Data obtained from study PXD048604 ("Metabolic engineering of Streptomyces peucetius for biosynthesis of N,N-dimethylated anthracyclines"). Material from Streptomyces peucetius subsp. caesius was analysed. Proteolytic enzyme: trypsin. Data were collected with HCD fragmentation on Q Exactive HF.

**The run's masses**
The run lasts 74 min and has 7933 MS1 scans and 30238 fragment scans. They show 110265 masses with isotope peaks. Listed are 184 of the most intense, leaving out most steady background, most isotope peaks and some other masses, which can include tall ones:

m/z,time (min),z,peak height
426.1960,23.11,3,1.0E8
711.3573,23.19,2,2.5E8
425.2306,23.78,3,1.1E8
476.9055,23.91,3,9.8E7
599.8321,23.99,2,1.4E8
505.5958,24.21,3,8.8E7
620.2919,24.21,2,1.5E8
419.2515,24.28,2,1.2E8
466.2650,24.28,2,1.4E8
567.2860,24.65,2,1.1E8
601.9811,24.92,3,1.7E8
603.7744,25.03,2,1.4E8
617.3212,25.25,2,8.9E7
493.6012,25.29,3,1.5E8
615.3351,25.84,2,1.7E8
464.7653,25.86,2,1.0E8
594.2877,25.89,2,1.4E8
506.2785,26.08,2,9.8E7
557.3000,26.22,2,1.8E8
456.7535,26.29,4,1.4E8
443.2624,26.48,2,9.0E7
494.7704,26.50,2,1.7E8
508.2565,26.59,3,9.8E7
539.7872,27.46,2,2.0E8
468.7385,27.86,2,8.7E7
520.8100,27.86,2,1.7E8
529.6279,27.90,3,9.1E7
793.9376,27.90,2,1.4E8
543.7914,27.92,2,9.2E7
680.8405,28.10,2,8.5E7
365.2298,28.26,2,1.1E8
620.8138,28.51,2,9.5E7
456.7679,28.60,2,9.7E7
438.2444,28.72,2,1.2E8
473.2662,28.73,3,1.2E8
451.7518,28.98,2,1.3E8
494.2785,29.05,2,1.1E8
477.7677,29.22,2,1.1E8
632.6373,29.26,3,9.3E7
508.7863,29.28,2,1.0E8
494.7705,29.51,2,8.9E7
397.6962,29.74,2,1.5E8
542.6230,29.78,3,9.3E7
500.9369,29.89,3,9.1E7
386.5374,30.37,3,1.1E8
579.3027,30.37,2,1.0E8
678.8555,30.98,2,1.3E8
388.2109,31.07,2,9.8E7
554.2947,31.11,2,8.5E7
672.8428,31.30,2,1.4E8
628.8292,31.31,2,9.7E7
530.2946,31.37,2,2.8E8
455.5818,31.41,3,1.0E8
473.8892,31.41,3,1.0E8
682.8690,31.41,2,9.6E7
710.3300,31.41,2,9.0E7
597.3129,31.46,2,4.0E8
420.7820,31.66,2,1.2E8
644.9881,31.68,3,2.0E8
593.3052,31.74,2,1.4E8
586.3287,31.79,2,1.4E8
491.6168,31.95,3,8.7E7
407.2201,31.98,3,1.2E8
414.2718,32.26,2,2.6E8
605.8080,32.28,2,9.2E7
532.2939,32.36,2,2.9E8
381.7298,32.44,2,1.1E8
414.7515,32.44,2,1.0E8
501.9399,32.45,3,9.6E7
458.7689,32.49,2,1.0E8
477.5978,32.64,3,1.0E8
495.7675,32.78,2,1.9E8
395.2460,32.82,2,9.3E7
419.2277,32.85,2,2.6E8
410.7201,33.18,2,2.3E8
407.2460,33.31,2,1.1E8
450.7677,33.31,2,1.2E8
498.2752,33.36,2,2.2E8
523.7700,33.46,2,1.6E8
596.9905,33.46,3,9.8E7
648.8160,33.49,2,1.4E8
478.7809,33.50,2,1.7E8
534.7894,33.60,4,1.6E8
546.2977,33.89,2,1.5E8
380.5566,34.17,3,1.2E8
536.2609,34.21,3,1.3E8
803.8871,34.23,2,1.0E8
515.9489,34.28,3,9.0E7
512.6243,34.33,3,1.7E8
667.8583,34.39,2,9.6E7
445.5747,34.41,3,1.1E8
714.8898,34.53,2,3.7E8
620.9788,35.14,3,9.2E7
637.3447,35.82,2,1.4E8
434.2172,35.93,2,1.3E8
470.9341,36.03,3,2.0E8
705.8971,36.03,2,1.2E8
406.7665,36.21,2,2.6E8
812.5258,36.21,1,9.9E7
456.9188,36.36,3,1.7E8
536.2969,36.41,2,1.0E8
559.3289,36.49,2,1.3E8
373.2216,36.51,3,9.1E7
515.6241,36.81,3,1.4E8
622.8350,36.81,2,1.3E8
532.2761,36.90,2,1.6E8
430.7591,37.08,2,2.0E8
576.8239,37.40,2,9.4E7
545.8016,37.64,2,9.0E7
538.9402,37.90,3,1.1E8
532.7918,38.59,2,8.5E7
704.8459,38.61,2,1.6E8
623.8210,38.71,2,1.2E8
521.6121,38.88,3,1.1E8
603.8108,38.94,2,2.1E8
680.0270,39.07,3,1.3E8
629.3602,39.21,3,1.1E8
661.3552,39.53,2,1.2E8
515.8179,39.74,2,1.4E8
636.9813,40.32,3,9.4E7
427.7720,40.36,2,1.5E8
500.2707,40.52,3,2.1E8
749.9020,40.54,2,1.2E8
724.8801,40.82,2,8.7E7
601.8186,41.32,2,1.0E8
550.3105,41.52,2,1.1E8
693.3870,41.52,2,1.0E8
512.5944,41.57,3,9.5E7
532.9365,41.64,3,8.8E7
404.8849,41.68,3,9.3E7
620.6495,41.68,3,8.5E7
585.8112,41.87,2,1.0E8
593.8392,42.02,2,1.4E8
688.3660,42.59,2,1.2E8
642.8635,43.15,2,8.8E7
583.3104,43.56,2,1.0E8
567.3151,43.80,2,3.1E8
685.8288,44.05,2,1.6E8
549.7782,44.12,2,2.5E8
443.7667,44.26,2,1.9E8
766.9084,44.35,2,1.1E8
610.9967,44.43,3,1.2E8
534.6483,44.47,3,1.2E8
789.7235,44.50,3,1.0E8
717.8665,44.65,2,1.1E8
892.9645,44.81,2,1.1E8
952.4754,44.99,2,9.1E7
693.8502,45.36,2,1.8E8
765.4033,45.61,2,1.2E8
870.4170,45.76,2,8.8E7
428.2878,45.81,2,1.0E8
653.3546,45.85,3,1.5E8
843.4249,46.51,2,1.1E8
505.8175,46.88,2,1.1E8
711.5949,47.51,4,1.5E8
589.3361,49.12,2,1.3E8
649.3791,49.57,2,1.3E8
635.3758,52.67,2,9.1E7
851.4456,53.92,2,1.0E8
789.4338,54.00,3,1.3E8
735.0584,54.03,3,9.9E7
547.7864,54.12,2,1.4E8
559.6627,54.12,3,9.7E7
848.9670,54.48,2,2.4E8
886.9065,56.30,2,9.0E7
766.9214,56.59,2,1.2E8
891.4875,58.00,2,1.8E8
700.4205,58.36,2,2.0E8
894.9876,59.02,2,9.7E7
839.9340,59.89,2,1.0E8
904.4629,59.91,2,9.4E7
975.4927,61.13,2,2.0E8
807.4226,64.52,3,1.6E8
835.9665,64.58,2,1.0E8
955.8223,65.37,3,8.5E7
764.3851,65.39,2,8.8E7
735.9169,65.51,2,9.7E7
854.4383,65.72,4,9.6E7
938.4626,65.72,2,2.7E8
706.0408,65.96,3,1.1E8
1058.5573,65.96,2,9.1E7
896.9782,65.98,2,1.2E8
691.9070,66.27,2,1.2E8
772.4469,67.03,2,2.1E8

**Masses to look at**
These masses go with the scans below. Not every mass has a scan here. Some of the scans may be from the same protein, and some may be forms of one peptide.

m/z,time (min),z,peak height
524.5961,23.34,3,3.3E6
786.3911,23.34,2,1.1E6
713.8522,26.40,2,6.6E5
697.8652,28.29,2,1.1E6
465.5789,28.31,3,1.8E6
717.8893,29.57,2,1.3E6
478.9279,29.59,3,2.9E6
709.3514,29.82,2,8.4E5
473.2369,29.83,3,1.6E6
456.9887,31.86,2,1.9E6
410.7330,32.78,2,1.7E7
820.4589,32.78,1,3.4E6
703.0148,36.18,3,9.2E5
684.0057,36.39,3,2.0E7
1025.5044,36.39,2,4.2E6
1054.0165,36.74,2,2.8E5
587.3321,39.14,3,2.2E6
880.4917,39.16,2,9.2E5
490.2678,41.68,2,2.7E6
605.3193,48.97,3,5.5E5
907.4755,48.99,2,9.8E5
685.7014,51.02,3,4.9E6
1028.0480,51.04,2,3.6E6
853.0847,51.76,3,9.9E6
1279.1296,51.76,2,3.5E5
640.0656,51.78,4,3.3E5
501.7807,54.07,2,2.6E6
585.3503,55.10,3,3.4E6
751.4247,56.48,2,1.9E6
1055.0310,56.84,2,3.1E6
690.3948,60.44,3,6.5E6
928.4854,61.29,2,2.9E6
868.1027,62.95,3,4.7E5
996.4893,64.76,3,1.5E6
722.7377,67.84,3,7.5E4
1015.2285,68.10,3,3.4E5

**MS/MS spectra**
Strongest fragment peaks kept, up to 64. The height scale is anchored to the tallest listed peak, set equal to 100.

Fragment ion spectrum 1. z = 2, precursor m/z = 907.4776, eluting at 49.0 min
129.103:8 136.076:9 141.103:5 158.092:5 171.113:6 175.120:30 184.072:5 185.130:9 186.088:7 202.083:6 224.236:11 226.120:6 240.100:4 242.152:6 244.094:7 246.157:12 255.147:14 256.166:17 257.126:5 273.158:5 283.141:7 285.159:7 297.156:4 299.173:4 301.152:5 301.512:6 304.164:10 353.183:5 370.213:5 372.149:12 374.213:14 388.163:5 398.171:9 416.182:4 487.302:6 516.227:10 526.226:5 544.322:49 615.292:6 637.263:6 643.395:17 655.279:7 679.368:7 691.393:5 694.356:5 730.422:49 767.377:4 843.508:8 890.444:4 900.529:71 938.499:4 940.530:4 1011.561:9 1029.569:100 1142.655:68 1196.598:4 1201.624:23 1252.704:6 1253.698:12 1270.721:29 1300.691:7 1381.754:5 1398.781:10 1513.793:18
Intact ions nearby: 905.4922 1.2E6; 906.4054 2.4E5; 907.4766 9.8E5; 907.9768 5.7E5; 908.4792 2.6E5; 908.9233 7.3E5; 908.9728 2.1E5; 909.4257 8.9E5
Peptide candidates:
1. GGSVDQQIEGLSVGLQAR, probability 0.99
From: Sporulation protein (OGH68_07775, A0ABY6I316)
Interpreted peaks: 175.12 y1 +R; 246.16 y2 +A; 374.21 y3 +Q; 487.30 y4 +L; 544.32 y5 +G; 643.40 y6 +V; 730.42 y7 +S; 843.51 y8 +L; 900.53 y9 +G; 1029.57 y10 +E; 1142.66 y11 +I; 1270.72 y12 +Q; 1398.78 y13 +Q; 1513.79 y14 +D; 202.08 b3 +GGS; 301.15 b4 +V; 416.18 b5 +D; 158.09 y1-17; 1011.56 y10-18; 1252.70 y12-18; 1253.70 y12-17; 1381.75 y13-17; 184.07 b3-18; 283.14 b4-18; 398.17 b5-18; 526.23 b6-18; 655.28 b7-17; 767.38 b8-18; 273.16 a4; 171.11 int GL; 242.15 int QI; 244.09 int DQ; 257.13 int QQ; 299.17 int GLQ

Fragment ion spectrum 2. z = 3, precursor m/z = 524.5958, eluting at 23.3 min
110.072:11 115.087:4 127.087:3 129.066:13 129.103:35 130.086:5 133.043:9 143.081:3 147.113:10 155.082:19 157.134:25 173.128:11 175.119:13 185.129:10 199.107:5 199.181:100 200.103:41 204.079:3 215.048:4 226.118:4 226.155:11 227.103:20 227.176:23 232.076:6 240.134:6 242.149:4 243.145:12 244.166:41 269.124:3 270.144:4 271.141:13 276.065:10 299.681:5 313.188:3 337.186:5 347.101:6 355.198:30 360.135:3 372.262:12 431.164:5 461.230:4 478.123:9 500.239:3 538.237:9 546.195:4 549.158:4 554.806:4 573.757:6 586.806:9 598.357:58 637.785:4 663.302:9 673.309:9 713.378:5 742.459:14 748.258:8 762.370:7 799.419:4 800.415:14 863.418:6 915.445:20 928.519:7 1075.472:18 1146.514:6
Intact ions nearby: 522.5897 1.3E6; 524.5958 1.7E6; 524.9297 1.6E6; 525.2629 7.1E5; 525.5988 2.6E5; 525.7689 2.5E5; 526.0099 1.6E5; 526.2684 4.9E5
Peptide candidates:
1. LIAGAAC[+57.0215]DSDPEKPK, probability 0.99
Interpreted peaks: 147.11 y1 +K; 244.17 y2 +P; 372.26 y3 +K; 598.36 y5 +PE; 299.68 y5^2; 713.38 y6 +D; 800.42 y7 +S; 915.45 y8 +D; 1075.47 y9 +C[+57.0215]; 538.24 y9^2; 1146.51 y10 +A; 573.76 y10^2; 637.79 y12^2 +GA; 673.31 y13^2 +A; 227.18 b2 +LI; 129.10 y1-18; 130.09 y1-17; 226.16 y2-18; 242.15 y4-18^2; 199.18 a2; 115.09 int AA-28; 129.07 int AG; 143.08 int AA; 157.13 int IA-28; 185.13 int IA; 199.11 int PE-28; 200.10 int AGA; 204.08 int AC[+57.0215]-28; 227.10 int PE; 232.08 int AC[+57.0215]; 271.14 int AGAA; 276.07 int C[+57.0215]D; 313.19 int IAGA; 337.19 int PEK-18; 347.10 int AC[+57.0215]D; 355.20 int PEK; 360.14 int GAAC[+57.0215]; 478.12 int C[+57.0215]DSD; 133.04 C(cam) immonium

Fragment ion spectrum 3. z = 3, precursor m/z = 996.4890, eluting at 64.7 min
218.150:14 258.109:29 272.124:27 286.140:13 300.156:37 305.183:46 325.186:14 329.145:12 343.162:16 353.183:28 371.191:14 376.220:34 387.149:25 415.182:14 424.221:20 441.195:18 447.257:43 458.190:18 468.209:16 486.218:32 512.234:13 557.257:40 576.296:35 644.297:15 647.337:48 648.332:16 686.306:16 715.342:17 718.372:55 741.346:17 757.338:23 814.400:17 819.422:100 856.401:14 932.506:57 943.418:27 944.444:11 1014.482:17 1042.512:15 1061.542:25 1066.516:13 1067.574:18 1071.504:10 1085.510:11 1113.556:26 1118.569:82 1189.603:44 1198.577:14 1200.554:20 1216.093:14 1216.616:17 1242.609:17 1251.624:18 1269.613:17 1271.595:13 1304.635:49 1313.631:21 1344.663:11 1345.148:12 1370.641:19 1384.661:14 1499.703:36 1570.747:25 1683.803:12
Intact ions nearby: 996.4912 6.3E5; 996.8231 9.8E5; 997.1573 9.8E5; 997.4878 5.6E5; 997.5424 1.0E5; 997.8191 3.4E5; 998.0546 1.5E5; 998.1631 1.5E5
Peptide candidates:
1. AEVDAAEAVADRATEALDAGELTAAEAASAK, probability 0.99
Interpreted peaks: 218.15 y2 +AK; 305.18 y3 +S; 376.22 y4 +A; 447.26 y5 +A; 576.30 y6 +E; 647.34 y7 +A; 718.37 y8 +A; 819.42 y9 +T; 932.51 y10 +L; 1061.54 y11 +E; 1118.57 y12 +G; 1189.60 y13 +A; 1304.64 y14 +D; 1066.52 y22^2; 1216.09 y25^2 +EAV; 1251.62 y26^2 +A; 1344.66 y28^2 +DA; 300.16 b3 +AEV; 415.18 b4 +D; 486.22 b5 +A; 557.26 b6 +A; 686.31 b7 +E; 757.34 b8 +A; 856.40 b9 +V; 1198.58 b12 +ADR; 1269.61 b13 +A; 1370.64 b14 +T; 1499.70 b15 +E; 1570.75 b16 +A; 1683.80 b17 +L; 644.30 y14-17^2; 1242.61 y26-18^2; 468.21 b5-18; 741.35 b15-18^2; 258.11 int DAA; 272.12 int AAE; 286.14 int VDA; 343.16 int AAEA; 371.19 int AEAV; 387.15 int DAAE

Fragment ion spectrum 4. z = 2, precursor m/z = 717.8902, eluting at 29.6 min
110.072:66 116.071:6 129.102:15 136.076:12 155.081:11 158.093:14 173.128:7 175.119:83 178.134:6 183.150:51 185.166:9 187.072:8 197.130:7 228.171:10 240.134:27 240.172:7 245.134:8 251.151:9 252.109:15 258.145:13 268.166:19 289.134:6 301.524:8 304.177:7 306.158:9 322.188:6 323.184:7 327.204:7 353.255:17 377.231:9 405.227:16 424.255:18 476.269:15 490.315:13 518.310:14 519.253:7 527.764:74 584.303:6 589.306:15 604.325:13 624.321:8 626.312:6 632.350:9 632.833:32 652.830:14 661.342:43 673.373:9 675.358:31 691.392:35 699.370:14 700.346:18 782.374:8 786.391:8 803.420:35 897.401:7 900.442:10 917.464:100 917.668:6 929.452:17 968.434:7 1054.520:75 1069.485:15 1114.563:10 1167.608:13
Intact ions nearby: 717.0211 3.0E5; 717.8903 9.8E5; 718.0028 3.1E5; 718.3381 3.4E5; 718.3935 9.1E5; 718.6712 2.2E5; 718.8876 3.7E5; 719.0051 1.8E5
Peptide candidates:
1. IGPIHNQAQAVMR, probability 0.99
From: AAA family ATPase (OGH68_20025, A0ABY6I9A1)
Interpreted peaks: 175.12 y1 +R; 306.16 y2 +M; 405.23 y3 +V; 476.27 y4 +A; 604.33 y5 +Q; 675.36 y6 +A; 803.42 y7 +Q; 917.46 y8 +N; 1054.52 y9 +H; 527.76 y9^2; 1167.61 y10 +I; 584.30 y10^2; 632.83 y11^2 +P; 661.34 y12^2 +G; 268.17 b3 +IGP; 518.31 b5 +IH; 632.35 b6 +N; 158.09 y1-17; 289.13 y2-17; 786.39 y7-17; 900.44 y8-17; 519.25 y9-17^2; 624.32 y11-17^2; 652.83 y12-17^2; 240.17 a3; 490.32 a5; 155.08 int GP; 251.15 int IH; 252.11 int HN; 110.07 H immonium

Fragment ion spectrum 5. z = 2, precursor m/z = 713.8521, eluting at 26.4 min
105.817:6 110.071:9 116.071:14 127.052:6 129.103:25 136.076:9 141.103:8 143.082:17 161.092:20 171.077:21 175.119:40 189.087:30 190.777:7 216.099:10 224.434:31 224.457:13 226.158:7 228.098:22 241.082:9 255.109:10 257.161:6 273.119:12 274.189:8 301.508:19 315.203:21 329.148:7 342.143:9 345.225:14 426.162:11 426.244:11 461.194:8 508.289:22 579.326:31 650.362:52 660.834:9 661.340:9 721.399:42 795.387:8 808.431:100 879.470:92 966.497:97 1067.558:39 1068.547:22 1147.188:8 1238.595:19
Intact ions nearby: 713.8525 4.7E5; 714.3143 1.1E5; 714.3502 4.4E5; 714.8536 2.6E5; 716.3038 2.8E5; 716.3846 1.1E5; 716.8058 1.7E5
Peptide candidates: unknown

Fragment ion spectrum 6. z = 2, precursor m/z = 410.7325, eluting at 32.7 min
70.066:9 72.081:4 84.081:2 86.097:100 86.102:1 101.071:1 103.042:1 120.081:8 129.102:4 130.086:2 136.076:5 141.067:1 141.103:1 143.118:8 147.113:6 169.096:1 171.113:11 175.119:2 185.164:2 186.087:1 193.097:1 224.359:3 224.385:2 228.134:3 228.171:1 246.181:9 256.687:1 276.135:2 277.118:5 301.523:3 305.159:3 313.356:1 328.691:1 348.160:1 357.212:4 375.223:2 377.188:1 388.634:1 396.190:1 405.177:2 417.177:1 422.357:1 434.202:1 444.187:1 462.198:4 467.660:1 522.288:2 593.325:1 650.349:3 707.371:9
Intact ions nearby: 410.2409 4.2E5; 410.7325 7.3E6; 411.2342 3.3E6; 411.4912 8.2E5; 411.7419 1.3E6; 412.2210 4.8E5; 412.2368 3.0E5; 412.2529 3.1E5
Peptide candidates:
1. LGGAFEVK, probability 0.99
From: Sporulation protein (OGH68_07775, A0ABY6I316)
Interpreted peaks: 147.11 y1 +K; 246.18 y2 +V; 375.22 y3 +E; 522.29 y4 +F; 593.33 y5 +A; 650.35 y6 +G; 707.37 y7 +G; 171.11 b2 +LG; 228.13 b3 +G; 129.10 y1-18; 130.09 y1-17; 228.17 y2-18; 357.21 y3-18; 143.12 a2; 186.09 int GGA; 276.14 int GAF; 277.12 int FE; 405.18 int GAFE; 72.08 V immonium; 84.08 K-17 immonium; 86.10 L/I immonium; 120.08 F immonium

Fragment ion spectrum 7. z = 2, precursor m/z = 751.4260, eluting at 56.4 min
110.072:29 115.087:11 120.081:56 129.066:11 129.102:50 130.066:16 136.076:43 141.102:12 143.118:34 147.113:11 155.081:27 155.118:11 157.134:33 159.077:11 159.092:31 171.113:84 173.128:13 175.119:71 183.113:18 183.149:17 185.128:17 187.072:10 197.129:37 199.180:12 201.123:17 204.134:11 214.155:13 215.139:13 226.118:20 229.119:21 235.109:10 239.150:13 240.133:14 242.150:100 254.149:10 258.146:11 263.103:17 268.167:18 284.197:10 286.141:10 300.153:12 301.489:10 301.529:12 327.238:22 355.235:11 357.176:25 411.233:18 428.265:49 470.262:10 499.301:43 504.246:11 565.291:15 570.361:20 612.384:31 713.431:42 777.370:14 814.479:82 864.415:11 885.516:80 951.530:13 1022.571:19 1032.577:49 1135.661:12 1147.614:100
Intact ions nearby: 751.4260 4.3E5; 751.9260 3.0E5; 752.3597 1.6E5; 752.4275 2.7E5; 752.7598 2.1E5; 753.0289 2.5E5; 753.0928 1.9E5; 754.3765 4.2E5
Peptide candidates:
1. IGAIDFATTIAPGVR, probability 0.99
From: AAA family ATPase (OGH68_20025, A0ABY6I9A1)
Interpreted peaks: 175.12 y1 +R; 428.27 y4 +PGV; 499.30 y5 +A; 612.38 y6 +I; 713.43 y7 +T; 814.48 y8 +T; 885.52 y9 +A; 1032.58 y10 +F; 1147.61 y11 +D; 171.11 b2 +IG; 242.15 b3 +A; 355.24 b4 +I; 470.26 b5 +D; 411.23 y4-17; 143.12 a2; 214.16 a3; 327.24 a4; 129.07 int GA; 155.08 int PG; 157.13 int AI-28; 185.13 int AI; 197.13 int TI-18; 201.12 int ID-28; 215.14 int TI; 226.12 int APG; 229.12 int ID; 235.11 int DF-28; 254.15 int PGV; 263.10 int DF; 300.15 int AID; 357.18 int GAID; 120.08 F immonium

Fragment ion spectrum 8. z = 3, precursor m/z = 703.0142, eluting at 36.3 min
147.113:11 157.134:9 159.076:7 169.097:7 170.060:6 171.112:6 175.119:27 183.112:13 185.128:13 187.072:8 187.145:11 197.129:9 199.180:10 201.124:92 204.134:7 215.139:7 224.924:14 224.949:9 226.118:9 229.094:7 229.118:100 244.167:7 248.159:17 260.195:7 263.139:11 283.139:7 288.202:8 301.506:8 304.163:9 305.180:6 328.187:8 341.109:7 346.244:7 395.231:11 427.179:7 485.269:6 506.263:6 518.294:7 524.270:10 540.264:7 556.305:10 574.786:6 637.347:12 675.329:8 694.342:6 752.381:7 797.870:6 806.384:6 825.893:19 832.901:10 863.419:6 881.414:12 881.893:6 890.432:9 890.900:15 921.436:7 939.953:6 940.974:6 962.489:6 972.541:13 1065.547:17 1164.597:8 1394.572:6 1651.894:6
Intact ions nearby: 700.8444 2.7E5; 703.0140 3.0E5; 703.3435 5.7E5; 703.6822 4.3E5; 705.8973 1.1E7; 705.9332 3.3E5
Peptide candidates:
1. VEVEGGDQEVK[+57.0215]QDIEFTK, probability 0.75
From: Sporulation protein (OGH68_07775, A0ABY6I316), if the peptide is right
Interpreted peaks: 147.11 y1 +K; 248.16 y2 +T; 395.23 y3 +F; 524.27 y4 +E; 637.35 y5 +I; 752.38 y6 +D; 1065.55 y8 +K[+57.0215]Q; 825.89 y14^2; 890.43 y15^2 +E; 939.95 y16^2 +V; 229.12 b2 +VE; 328.19 b3 +V; 506.26 y4-18; 863.42 y7-17; 881.41 y15-18^2; 881.89 y15-17^2; 921.44 b16-18^2; 201.12 a2; 159.08 int EG-28; 187.07 int EG

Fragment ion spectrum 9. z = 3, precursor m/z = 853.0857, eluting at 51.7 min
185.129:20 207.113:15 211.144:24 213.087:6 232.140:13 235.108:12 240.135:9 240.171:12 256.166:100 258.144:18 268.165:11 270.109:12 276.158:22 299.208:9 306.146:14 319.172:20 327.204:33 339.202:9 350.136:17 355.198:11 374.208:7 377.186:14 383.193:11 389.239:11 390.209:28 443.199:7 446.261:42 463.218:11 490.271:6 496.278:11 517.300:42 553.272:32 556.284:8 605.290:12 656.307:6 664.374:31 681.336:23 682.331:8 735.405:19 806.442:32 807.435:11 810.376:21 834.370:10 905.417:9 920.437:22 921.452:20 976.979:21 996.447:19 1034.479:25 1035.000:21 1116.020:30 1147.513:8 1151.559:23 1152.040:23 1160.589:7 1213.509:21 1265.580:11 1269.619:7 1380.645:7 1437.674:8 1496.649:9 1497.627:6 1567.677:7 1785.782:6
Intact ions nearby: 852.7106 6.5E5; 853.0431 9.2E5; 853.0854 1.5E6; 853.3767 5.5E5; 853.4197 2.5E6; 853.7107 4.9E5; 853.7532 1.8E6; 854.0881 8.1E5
Peptide candidates:
1. AAIAYDIGGRGDQSFNDAAFAGLEK, probability 0.99
Interpreted peaks: 276.16 y2 +EK; 389.24 y3 +L; 446.26 y4 +G; 517.30 y5 +A; 664.37 y6 +F; 735.41 y7 +A; 806.44 y8 +A; 921.45 y9 +D; 1269.62 y12 +SFN; 920.44 y18^2; 976.98 y19^2 +I; 1034.48 y20^2 +D; 1116.02 y21^2 +Y; 1151.56 y22^2 +A; 256.17 b3 +AAI; 327.20 b4 +A; 490.27 b5 +Y; 605.29 b6 +D; 1160.59 b12; 258.14 y2-18; 1380.65 y13-17; 810.38 b16-17^2; 299.21 a4; 185.13 int AI; 207.11 int AY-28; 235.11 int AY; 350.14 int AYD; 463.22 int IAYD
Likely also present: VVPDGLLC[+57.0215]GC[+57.0215]GSQGC[+57.0215]WEQYASGR, 3+, precursor 852.71. Ions: 232.14 y2; 319.17 y3; 390.21 y4; 553.27 y5; 681.34 y6; 1213.51 y10

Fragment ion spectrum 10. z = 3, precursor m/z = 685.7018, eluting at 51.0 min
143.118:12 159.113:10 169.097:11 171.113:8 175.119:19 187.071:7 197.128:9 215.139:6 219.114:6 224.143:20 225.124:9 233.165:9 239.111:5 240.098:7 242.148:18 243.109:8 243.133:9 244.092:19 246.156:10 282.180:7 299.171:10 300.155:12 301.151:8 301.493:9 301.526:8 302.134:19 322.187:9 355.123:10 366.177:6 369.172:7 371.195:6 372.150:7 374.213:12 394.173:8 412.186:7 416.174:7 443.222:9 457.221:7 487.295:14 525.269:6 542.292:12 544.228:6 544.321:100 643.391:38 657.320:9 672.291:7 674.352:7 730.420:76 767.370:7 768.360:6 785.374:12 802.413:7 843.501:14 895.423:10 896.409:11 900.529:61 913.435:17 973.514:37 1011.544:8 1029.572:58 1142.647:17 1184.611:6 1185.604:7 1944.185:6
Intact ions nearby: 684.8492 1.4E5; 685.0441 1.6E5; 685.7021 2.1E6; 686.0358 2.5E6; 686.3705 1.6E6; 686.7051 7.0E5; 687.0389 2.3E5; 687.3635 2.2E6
Relative to scan 1, the neutral mass is about 241.14 Da heavier. Shared peaks include scan 1's y4, y5, y6, y7, y8, y9, y10 and y11. Moved by the same mass: scan 1's b3 to 443.22 (b5 here), b4 to 542.29 (b6 here), b5 to 657.32 (b7 here).
Peptide candidates:
1. IQGGSVDQQIEGLSVGLQAR, probability 0.99
From: Sporulation protein (OGH68_07775, A0ABY6I316)
Interpreted peaks: 175.12 y1 +R; 246.16 y2 +A; 374.21 y3 +Q; 487.30 y4 +L; 544.32 y5 +G; 643.39 y6 +V; 730.42 y7 +S; 843.50 y8 +L; 900.53 y9 +G; 1029.57 y10 +E; 1142.65 y11 +I; 242.15 b2 +IQ; 299.17 b3 +G; 443.22 b5 +GS; 542.29 b6 +V; 657.32 b7 +D; 785.37 b8 +Q; 913.44 b9 +Q; 1011.54 y10-18; 224.14 b2-18; 225.12 b2-17; 525.27 b6-17; 767.37 b8-18; 768.36 b8-17; 895.42 b9-18; 896.41 b9-17; 143.12 int GL-28; 171.11 int GL; 187.07 int EG; 215.14 int IE-28; 243.11 int QGG; 243.13 int IE; 244.09 int DQ; 300.16 int IEG; 301.15 int GGSV; 302.13 int SVD; 372.15 int DQQ

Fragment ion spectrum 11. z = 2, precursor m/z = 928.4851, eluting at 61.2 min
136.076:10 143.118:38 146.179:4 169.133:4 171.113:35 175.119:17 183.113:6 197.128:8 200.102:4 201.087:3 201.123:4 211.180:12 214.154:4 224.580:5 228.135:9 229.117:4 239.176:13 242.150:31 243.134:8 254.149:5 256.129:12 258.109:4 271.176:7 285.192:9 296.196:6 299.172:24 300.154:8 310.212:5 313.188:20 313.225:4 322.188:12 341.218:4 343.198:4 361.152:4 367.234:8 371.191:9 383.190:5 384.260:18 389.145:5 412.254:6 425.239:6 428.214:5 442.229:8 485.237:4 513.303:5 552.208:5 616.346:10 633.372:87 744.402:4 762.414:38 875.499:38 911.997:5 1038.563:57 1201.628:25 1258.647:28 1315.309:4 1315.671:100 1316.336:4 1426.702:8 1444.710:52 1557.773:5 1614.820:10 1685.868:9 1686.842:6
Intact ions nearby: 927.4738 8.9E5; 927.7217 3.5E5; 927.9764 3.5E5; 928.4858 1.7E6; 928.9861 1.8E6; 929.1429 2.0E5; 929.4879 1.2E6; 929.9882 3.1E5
Peptide candidates:
1. AVAGLEGGYYIEPTIFR, probability 0.99
Interpreted peaks: 175.12 y1 +R; 322.19 y2 +F; 633.37 y5 +PTI; 762.41 y6 +E; 875.50 y7 +I; 1038.56 y8 +Y; 1201.63 y9 +Y; 1258.65 y10 +G; 1315.67 y11 +G; 1444.71 y12 +E; 1614.82 y14 +GL; 1685.87 y15 +A; 171.11 b2 +AV; 242.15 b3 +A; 299.17 b4 +G; 412.25 b5 +L; 616.35 y5-17; 744.40 y6-18; 1426.70 y12-18; 143.12 a2; 214.15 a3; 271.18 a4; 384.26 a5; 228.14 int VAG; 243.13 int LE; 300.15 int GLE; 341.22 int VAGL; 371.19 int AGLE; 136.08 Y immonium

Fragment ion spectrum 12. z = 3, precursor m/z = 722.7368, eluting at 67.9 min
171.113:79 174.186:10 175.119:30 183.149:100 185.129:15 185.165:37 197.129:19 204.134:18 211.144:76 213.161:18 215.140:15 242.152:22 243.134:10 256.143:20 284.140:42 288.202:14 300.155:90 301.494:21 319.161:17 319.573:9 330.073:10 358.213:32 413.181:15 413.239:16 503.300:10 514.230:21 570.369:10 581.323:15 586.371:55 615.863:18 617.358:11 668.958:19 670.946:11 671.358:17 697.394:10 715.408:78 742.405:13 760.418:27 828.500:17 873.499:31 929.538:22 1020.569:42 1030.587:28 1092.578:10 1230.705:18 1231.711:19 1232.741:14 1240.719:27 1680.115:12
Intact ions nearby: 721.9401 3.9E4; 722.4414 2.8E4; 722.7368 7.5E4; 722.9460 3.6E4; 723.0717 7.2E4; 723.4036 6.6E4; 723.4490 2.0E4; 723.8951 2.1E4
Peptide candidates:
1. GLEIPWETPITTIEGQILR, probability 0.50
2. GLEIPWETPITTIEGQLLR, probability 0.50
From: Sporulation protein (OGH68_07775, A0ABY6I316)
Interpreted peaks (best match): 175.12 y1 +R; 288.20 y2 +L; 586.37 y5 +GQI; 715.41 y6 +E; 358.21 y6^2; 828.50 y7 +I; 929.54 y8 +T; 1030.59 y9 +T; 1240.72 y11 +PI; 171.11 b2 +GL; 300.16 b3 +E; 413.24 b4 +I; 697.39 y6-18; 413.18 int PWE; 514.23 int PWET

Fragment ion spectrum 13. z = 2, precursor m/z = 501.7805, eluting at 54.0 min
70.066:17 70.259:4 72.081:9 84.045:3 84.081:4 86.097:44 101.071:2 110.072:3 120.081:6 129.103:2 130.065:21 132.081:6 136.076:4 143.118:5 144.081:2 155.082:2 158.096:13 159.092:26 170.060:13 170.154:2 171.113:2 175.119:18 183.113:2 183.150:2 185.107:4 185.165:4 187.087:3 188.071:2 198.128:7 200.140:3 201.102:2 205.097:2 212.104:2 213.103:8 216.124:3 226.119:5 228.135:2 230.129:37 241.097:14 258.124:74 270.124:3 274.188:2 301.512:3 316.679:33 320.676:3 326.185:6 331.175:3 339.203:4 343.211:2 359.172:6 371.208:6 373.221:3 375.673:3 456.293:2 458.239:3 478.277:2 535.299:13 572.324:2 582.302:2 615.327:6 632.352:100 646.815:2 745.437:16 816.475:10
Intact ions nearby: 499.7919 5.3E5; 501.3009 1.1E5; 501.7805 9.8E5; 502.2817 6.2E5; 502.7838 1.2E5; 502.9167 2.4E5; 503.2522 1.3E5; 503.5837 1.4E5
Peptide candidates:
1. WALPGGFVR, probability 0.99
From: NUDIX hydrolase (OGH68_27780, A0ABY6IGS0)
Interpreted peaks: 175.12 y1 +R; 274.19 y2 +V; 478.28 y4 +GF; 535.30 y5 +G; 632.35 y6 +P; 316.68 y6^2; 745.44 y7 +L; 373.22 y7^2; 816.48 y8 +A; 258.12 b2 +WA; 371.21 b3 +L; 582.30 b6 +PGG; 615.33 y6-17; 230.13 a2; 343.21 a3; 155.08 int PG; 205.10 int GF; 212.10 int PGG; 339.20 int ALPG; 359.17 int PGGF; 458.24 int PGGFV; 70.07 P immonium; 72.08 V immonium; 86.10 L/I immonium; 120.08 F immonium; 159.09 W immonium

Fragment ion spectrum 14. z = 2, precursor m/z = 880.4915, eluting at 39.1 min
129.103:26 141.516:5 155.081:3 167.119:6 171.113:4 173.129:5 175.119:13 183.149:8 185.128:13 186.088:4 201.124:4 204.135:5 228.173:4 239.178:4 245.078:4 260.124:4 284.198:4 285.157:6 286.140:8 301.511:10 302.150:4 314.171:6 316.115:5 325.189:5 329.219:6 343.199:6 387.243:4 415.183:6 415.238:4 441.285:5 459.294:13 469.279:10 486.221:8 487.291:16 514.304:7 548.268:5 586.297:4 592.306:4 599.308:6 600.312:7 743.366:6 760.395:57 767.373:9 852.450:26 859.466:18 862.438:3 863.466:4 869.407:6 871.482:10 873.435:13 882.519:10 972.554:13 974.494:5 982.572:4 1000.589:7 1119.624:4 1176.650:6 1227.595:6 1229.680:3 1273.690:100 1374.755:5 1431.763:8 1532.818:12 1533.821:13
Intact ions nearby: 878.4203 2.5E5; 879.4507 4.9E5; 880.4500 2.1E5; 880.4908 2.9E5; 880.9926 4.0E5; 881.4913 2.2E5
Peptide candidates:
1. KVTGTPGFLVPAGGTTTR, probability 0.99
From: NUDIX hydrolase (OGH68_27780, A0ABY6IGS0)
Interpreted peaks: 175.12 y1 +R; 592.31 y6; 760.40 y8 +PA; 859.47 y9 +V; 972.55 y10 +L; 1119.62 y11 +F; 1176.65 y12 +G; 1273.69 y13 +P; 1374.76 y14 +T; 1431.76 y15 +G; 1532.82 y16 +T; 228.17 b2 +KV; 329.22 b3 +T; 487.29 b5 +GT; 1000.59 b10; 743.37 y8-17; 469.28 b5-18; 982.57 b10-18; 459.29 a5; 871.48 precursor-18^2; 155.08 int PG; 173.13 int VT-28; 186.09 int AGG; 201.12 int VT; 260.12 int TGT; 302.15 int PGF; 325.19 int VPAG; 415.24 int PGFL; 514.30 int PGFLV; 1533.82 y16 isotope

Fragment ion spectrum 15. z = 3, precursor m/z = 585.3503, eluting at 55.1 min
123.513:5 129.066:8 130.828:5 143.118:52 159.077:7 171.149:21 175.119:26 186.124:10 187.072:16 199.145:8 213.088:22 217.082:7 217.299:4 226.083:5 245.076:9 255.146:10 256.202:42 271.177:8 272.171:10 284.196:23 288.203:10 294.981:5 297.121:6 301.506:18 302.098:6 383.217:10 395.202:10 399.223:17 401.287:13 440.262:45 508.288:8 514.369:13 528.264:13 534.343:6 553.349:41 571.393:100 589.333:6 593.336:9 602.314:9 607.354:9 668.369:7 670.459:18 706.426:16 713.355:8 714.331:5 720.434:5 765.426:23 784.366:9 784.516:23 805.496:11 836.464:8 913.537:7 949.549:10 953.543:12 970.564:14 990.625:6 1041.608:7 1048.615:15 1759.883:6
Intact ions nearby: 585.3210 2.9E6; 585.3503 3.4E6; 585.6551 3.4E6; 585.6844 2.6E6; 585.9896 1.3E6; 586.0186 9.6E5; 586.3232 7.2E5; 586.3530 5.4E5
Peptide candidates:
1. VVSVAHLVLAPDLPAPR, probability 0.99
From: NUDIX hydrolase (OGH68_27780, A0ABY6IGS0)
Interpreted peaks: 175.12 y1 +R; 272.17 y2 +P; 440.26 y4 +PA; 553.35 y5 +L; 668.37 y6 +D; 765.43 y7 +P; 383.22 y7^2; 836.46 y8 +A; 949.55 y9 +L; 1048.62 y10 +V; 199.15 b2 +VV; 593.34 b6; 706.43 b7 +L; 805.50 b8 +V; 255.15 y2-17; 171.15 a2; 284.20 int VLA; 395.20 int SVAH

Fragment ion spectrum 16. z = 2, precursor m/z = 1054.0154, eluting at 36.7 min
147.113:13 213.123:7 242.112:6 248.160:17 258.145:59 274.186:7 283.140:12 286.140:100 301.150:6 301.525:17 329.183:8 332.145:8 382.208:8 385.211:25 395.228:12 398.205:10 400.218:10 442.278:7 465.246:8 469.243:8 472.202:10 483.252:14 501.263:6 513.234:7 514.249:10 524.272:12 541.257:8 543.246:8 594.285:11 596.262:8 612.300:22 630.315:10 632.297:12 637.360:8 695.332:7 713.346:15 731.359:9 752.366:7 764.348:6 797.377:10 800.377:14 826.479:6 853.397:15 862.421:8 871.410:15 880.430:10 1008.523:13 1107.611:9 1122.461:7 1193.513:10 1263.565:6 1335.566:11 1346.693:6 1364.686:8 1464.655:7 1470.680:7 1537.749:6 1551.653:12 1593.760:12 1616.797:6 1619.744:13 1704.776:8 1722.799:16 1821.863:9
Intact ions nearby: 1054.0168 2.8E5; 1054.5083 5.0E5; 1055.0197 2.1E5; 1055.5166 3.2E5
Peptide candidates:
1. [+57.0215]-VEVEGGDQEVKQDIEFTK, probability 0.70
From: Sporulation protein (OGH68_07775, A0ABY6I316), if the peptide is right
Interpreted peaks: 147.11 y1 +K; 248.16 y2 +T; 395.23 y3 +F; 524.27 y4 +E; 637.36 y5 +I; 880.43 y7 +QD; 1008.52 y8 +K; 1107.61 y9 +V; 1364.69 y11 +QE; 1593.76 y14 +GGD; 797.38 y14^2; 1722.80 y15 +E; 1821.86 y16 +V; 286.14 b2 +[+57.0215]-VE; 385.21 b3 +V; 514.25 b4 +E; 1470.68 b13; 862.42 y7-18; 1346.69 y11-18; 731.36 y12-18^2; 1704.78 y15-18; 853.40 y15-17^2; 258.15 a2; 472.20 int DQEV

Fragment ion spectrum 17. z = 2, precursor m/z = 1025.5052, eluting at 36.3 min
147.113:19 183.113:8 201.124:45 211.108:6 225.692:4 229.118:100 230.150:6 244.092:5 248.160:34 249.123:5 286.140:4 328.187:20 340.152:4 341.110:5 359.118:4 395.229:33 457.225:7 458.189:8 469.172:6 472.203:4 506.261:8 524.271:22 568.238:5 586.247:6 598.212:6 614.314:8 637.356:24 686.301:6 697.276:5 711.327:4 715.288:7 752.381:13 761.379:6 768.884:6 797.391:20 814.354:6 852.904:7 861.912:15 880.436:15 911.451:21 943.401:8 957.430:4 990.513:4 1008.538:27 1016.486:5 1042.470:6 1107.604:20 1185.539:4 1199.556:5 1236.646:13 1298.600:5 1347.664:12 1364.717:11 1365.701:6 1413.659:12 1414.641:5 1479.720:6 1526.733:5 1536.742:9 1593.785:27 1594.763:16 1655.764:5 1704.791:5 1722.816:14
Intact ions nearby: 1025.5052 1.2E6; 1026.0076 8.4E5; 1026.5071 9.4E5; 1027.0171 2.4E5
Peptide candidates:
1. VEVEGGDQEVKQDIEFTK, probability 0.99
From: Sporulation protein (OGH68_07775, A0ABY6I316)
Interpreted peaks: 147.11 y1 +K; 248.16 y2 +T; 395.23 y3 +F; 524.27 y4 +E; 637.36 y5 +I; 752.38 y6 +D; 880.44 y7 +Q; 1008.54 y8 +K; 1107.60 y9 +V; 1236.65 y10 +E; 1364.72 y11 +Q; 1479.72 y12 +D; 1536.74 y13 +G; 768.88 y13^2; 1593.79 y14 +G; 797.39 y14^2; 1722.82 y15 +E; 861.91 y15^2; 911.45 y16^2 +V; 229.12 b2 +VE; 328.19 b3 +V; 457.23 b4 +E; 686.30 b7 +GGD; 814.35 b8 +Q; 943.40 b9 +E; 1042.47 b10 +V; 1413.66 b13 +KQD; 1526.73 b14 +I; 1655.76 b15 +E; 230.15 y2-18; 506.26 y4-18; 1347.66 y11-17; 1704.79 y15-18; 852.90 y15-18^2; 211.11 b2-18; 201.12 a2; 1016.49 precursor-18^2; 244.09 int DQ; 249.12 int FT; 286.14 int VEG; 359.12 int EGGD; 472.20 int DQEV

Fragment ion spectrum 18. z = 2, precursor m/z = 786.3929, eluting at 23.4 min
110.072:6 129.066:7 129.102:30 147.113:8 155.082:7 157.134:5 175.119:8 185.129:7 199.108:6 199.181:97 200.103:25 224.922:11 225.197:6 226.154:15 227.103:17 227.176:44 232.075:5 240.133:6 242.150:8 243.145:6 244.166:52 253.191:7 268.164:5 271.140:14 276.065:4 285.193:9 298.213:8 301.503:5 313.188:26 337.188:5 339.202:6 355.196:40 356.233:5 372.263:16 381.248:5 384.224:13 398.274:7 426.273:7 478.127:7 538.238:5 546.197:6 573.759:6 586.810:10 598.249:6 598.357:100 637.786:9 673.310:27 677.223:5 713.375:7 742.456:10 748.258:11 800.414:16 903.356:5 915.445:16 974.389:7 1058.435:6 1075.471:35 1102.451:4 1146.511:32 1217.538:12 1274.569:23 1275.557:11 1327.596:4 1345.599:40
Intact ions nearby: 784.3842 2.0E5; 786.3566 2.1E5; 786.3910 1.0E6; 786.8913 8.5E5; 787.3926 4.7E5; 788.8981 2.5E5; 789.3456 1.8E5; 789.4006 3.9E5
The same neutral mass as scan 2, at another charge and at about the same time. Shared peaks include that scan's y7, y8, y9, y9^2, y10, y10^2, y12^2 and y13^2.
Peptide candidates:
1. LIAGAAC[+57.0215]DSDPEKPK, probability 0.99
Interpreted peaks: 147.11 y1 +K; 244.17 y2 +P; 372.26 y3 +K; 598.36 y5 +PE; 713.38 y6 +D; 800.41 y7 +S; 915.45 y8 +D; 1075.47 y9 +C[+57.0215]; 538.24 y9^2; 1146.51 y10 +A; 573.76 y10^2; 1217.54 y11 +A; 1274.57 y12 +G; 637.79 y12^2; 1345.60 y13 +A; 673.31 y13^2; 227.18 b2 +LI; 298.21 b3 +A; 426.27 b5 +GA; 129.10 y1-18; 226.15 y2-18; 1058.44 y9-17; 1327.60 y13-18; 199.18 a2; 398.27 a5; 129.07 int AG; 157.13 int IA-28; 185.13 int IA; 199.11 int PE-28; 200.10 int AGA; 227.10 int PE; 232.08 int AC[+57.0215]; 242.15 int IAG; 271.14 int AGAA; 276.07 int C[+57.0215]D; 313.19 int IAGA; 337.19 int PEK-18; 355.20 int PEK; 478.13 int C[+57.0215]DSD

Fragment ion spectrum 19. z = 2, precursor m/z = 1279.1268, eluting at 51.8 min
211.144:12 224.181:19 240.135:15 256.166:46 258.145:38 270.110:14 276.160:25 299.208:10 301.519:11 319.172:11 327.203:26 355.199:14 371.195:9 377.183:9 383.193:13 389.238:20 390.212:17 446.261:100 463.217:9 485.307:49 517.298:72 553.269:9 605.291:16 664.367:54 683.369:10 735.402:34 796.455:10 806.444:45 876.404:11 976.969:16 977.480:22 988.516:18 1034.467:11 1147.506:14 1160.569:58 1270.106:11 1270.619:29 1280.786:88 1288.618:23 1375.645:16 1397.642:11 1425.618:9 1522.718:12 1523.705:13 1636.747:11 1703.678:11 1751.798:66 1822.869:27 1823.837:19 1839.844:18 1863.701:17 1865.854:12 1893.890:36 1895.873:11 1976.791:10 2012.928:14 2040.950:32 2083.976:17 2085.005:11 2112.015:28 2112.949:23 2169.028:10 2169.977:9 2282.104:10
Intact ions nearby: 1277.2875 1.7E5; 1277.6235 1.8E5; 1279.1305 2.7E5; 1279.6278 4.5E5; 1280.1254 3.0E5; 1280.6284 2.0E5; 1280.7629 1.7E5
The same neutral mass as scan 9, in a different charge state and at about the same time. Shared peaks include that scan's y2, y3, y4, y5, y6, y7, y8 and y19^2.
Peptide candidates:
1. AAIAYDIGGRGDQSFNDAAFAGLEK, probability 0.99
Interpreted peaks: 276.16 y2 +EK; 389.24 y3 +L; 446.26 y4 +G; 517.30 y5 +A; 664.37 y6 +F; 735.40 y7 +A; 806.44 y8 +A; 1397.64 y13; 1839.84 y18; 976.97 y19^2 +I; 256.17 b3 +AAI; 327.20 b4 +A; 605.29 b6 +YD; 988.52 b10; 1160.57 b12 +GD; 1288.62 b13 +Q; 1375.65 b14 +S; 1522.72 b15 +F; 1636.75 b16 +N; 1751.80 b17 +D; 876.40 b17^2; 1822.87 b18 +A; 1893.89 b19 +A; 2040.95 b20 +F; 2112.02 b21 +A; 2169.03 b22 +G; 2282.10 b23 +L; 258.15 y2-18; 299.21 a4; 2083.98 a21; 1270.11 precursor-18^2; 1270.62 precursor-17^2; 371.20 int AGLE; 463.22 int IAYD

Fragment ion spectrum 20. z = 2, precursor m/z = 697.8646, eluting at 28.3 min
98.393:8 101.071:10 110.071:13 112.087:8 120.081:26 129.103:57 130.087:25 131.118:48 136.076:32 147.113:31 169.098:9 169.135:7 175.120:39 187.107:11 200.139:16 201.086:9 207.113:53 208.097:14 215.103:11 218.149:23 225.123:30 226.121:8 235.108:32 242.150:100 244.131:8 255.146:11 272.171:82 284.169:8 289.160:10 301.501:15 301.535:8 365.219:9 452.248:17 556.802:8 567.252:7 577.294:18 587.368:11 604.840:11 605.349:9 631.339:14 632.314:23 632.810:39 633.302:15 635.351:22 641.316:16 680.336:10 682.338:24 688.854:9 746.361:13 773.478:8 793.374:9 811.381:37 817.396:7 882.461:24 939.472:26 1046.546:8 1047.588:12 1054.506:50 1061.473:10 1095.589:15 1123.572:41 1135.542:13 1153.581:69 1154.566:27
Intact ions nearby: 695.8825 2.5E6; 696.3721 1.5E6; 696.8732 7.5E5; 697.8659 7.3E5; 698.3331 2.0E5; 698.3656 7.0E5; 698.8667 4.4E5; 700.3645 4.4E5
Peptide candidates:
1. IQVDKETESFAK, probability 0.99
Interpreted peaks: 147.11 y1 +K; 218.15 y2 +A; 365.22 y3 +F; 452.25 y4 +S; 682.34 y6 +TE; 811.38 y7 +E; 939.47 y8 +K; 1054.51 y9 +D; 1153.58 y10 +V; 577.29 y10^2; 641.32 y11^2 +Q; 242.15 b2 +IQ; 129.10 y1-18; 130.09 y1-17; 200.14 y2-18; 793.37 y7-18; 1135.54 y10-18; 632.31 y11-18^2; 632.81 y11-17^2; 225.12 b2-17; 688.85 precursor-18^2; 187.11 int VD-28; 207.11 int SF-28; 215.10 int VD; 235.11 int SF; 101.07 Q immonium; 120.08 F immonium

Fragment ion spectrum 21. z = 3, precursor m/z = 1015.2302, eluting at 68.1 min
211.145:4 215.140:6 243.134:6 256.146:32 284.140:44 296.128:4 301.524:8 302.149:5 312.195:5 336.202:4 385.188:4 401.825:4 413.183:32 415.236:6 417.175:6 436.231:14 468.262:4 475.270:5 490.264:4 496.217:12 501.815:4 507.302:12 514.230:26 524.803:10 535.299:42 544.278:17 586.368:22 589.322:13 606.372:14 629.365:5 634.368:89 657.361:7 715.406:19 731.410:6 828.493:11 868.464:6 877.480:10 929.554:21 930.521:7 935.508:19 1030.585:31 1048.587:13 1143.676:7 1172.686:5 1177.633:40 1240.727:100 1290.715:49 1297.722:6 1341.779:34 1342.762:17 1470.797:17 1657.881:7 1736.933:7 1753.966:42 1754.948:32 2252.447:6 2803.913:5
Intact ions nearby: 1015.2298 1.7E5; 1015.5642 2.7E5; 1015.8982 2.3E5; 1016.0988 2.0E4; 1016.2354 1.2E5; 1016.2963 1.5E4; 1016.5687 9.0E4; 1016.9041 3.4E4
Peptide candidates:
1. AGAVHVVPFGLEIPWETPITTIEGQLLR, probability 0.70
2. AGAVHVVPFGLEIPWETPITTIEGQILR, probability 0.25
From: Sporulation protein (OGH68_07775, A0ABY6I316)
Interpreted peaks (best match): 586.37 y5; 715.41 y6 +E; 828.49 y7 +I; 929.55 y8 +T; 1030.59 y9 +T; 1143.68 y10 +I; 1240.73 y11 +P; 1341.78 y12 +T; 1470.80 y13 +E; 1753.97 y15 +PW; 877.48 y15^2; 436.23 b5; 535.30 b6 +V; 634.37 b7 +V; 731.41 b8 +P; 935.51 b10 +FG; 468.26 b10^2; 1048.59 b11 +L; 524.80 b11^2; 1177.63 b12 +E; 589.32 b12^2; 1290.72 b13 +I; 1736.93 y15-17; 868.46 y15-18^2; 507.30 a6; 606.37 a7; 211.15 int IP; 215.14 int IT; 243.13 int LE; 256.15 int PW-28; 284.14 int PW; 302.15 int PFG; 336.20 int VHV; 413.18 int PWE; 415.24 int PFGL; 417.18 int WET; 514.23 int PWET; 544.28 int PFGLE; 657.36 int PFGLEI

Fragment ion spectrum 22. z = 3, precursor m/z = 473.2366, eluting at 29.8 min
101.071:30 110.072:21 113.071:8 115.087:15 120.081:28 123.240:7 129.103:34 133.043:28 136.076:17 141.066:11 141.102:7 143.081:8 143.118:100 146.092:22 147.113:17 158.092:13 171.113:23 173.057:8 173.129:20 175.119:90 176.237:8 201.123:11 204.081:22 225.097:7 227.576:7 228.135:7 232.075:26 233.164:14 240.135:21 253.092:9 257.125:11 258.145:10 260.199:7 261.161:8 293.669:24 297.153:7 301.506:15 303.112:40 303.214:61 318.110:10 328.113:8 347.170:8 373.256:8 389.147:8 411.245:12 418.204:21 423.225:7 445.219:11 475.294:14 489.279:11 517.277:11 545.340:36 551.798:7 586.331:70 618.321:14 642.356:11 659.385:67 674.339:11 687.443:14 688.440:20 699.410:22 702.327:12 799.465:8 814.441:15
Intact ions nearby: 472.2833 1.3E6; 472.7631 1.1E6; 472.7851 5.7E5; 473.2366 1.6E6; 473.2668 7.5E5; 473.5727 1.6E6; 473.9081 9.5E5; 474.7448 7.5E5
Peptide candidates:
1. AVC[+57.0215]AAMDIPADKR, probability 0.99
Interpreted peaks: 175.12 y1 +R; 303.21 y2 +K; 489.28 y4 +AD; 586.33 y5 +P; 293.67 y5^2; 699.41 y6 +I; 814.44 y7 +D; 171.11 b2 +AV; 158.09 y1-17; 143.12 a2; 303.11 int C[+57.0215]AA; 318.11 int AMD; 389.15 int AAMD; 133.04 C(cam) immonium
Likely also present: MERDGLVTVAGDR, 3+, precursor 473.58. Ions: 347.17 y3; 418.20 y4; 517.28 y5; 618.32 y6; 702.33 b6

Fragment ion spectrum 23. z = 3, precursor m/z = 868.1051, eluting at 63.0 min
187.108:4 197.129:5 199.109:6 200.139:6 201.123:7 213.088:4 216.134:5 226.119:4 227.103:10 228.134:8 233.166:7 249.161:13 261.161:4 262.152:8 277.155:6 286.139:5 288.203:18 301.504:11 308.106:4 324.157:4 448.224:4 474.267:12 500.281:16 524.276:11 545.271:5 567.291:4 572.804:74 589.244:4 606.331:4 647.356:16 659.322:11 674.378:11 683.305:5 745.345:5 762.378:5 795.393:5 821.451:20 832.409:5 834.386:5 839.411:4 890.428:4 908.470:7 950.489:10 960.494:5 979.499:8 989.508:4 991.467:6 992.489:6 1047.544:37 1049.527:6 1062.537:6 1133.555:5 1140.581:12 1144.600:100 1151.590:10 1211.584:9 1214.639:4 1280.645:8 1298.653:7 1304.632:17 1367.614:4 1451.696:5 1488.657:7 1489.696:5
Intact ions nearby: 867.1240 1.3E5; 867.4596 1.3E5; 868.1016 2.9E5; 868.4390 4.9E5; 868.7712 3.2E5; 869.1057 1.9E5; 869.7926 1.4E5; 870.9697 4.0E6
Peptide candidates:
1. SKIEYSSLATAFC[+57.0215]PPEFTVGELR, probability 0.99
From: NUDIX hydrolase (OGH68_27780, A0ABY6IGS0)
Interpreted peaks: 288.20 y2 +LR; 474.27 y4 +GE; 674.38 y6 +TV; 821.45 y7 +F; 950.49 y8 +E; 1047.54 y9 +P; 524.28 y9^2; 1144.60 y10 +P; 572.80 y10^2; 1304.63 y11 +C[+57.0215]; 1451.70 y12 +F; 216.13 b2 +SK; 795.39 b7; 908.47 b8 +L; 979.50 b9 +A; 1151.59 b11 +TA; 1298.65 b12 +F; 839.41 y15-17^2; 199.11 b2-17; 1062.54 b10-18; 567.29 b11-18^2; 1280.65 b12-18; 201.12 int SL; 227.10 int PE; 286.14 int VGE; 308.11 int FC[+57.0215]; 324.16 int PPE

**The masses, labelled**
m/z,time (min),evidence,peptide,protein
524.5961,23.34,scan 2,LIAGAAC[+57.0215]DSDPEKPK,-
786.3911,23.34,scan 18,LIAGAAC[+57.0215]DSDPEKPK,-
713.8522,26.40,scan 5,unlabelled,-
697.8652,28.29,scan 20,IQVDKETESFAK,-
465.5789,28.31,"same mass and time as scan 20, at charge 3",IQVDKETESFAK,-
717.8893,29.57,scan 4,IGPIHNQAQAVMR,AAA family ATPase (A0ABY6I9A1)
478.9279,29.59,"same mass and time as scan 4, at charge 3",IGPIHNQAQAVMR,AAA family ATPase (A0ABY6I9A1)
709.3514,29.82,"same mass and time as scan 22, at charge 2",AVC[+57.0215]AAMDIPADKR,-
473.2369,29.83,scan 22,AVC[+57.0215]AAMDIPADKR,-
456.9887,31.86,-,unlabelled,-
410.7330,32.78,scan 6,LGGAFEVK,Sporulation protein (A0ABY6I316)
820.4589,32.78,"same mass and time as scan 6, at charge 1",LGGAFEVK,Sporulation protein (A0ABY6I316)
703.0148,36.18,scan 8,VEVEGGDQEVK[+57.0215]QDIEFTK (uncertain),"Sporulation protein (A0ABY6I316), if the peptide is right"
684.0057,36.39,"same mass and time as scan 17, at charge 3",VEVEGGDQEVKQDIEFTK,Sporulation protein (A0ABY6I316)
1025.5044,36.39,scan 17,VEVEGGDQEVKQDIEFTK,Sporulation protein (A0ABY6I316)
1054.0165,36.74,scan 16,[+57.0215]-VEVEGGDQEVKQDIEFTK (uncertain),"Sporulation protein (A0ABY6I316), if the peptide is right"
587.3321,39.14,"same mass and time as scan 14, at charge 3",KVTGTPGFLVPAGGTTTR,NUDIX hydrolase (A0ABY6IGS0)
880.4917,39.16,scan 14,KVTGTPGFLVPAGGTTTR,NUDIX hydrolase (A0ABY6IGS0)
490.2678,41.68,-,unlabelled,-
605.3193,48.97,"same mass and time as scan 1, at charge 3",GGSVDQQIEGLSVGLQAR,Sporulation protein (A0ABY6I316)
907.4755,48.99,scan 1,GGSVDQQIEGLSVGLQAR,Sporulation protein (A0ABY6I316)
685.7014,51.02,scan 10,IQGGSVDQQIEGLSVGLQAR,Sporulation protein (A0ABY6I316)
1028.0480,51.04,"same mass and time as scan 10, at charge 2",IQGGSVDQQIEGLSVGLQAR,Sporulation protein (A0ABY6I316)
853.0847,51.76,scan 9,AAIAYDIGGRGDQSFNDAAFAGLEK,-
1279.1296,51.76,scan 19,AAIAYDIGGRGDQSFNDAAFAGLEK,-
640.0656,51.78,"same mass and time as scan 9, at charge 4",AAIAYDIGGRGDQSFNDAAFAGLEK,-
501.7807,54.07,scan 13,WALPGGFVR,NUDIX hydrolase (A0ABY6IGS0)
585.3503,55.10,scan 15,VVSVAHLVLAPDLPAPR,NUDIX hydrolase (A0ABY6IGS0)
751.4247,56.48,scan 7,IGAIDFATTIAPGVR,AAA family ATPase (A0ABY6I9A1)
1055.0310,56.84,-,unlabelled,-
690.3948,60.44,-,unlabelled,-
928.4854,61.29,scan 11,AVAGLEGGYYIEPTIFR,-
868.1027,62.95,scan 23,SKIEYSSLATAFC[+57.0215]PPEFTVGELR,NUDIX hydrolase (A0ABY6IGS0)
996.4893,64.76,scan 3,AEVDAAEAVADRATEALDAGELTAAEAASAK,-
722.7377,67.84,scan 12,GLEIPWETPITTIEGQILR (I or L uncertain),Sporulation protein (A0ABY6I316)
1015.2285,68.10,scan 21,AGAVHVVPFGLEIPWETPITTIEGQLLR (I or L uncertain),Sporulation protein (A0ABY6I316)

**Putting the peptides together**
- Scans 1, 6, 10, 12, 17 and 21: 6 peptides of Sporulation protein (OGH68_07775, A0ABY6I316). These scans cover residues 38-75 and 78-113 of its 260 residues. Scans 8 and 16 may belong here too.
- Scans 4 and 7: 2 peptides of AAA family ATPase (OGH68_20025, A0ABY6I9A1). These scans cover residues 100-114 and 166-178 of its 320 residues.
- Scans 13, 14, 15 and 23: 4 peptides of NUDIX hydrolase (OGH68_27780, A0ABY6IGS0). These scans cover residues 44-52, 104-120, 170-192 and 211-228 of its 254 residues.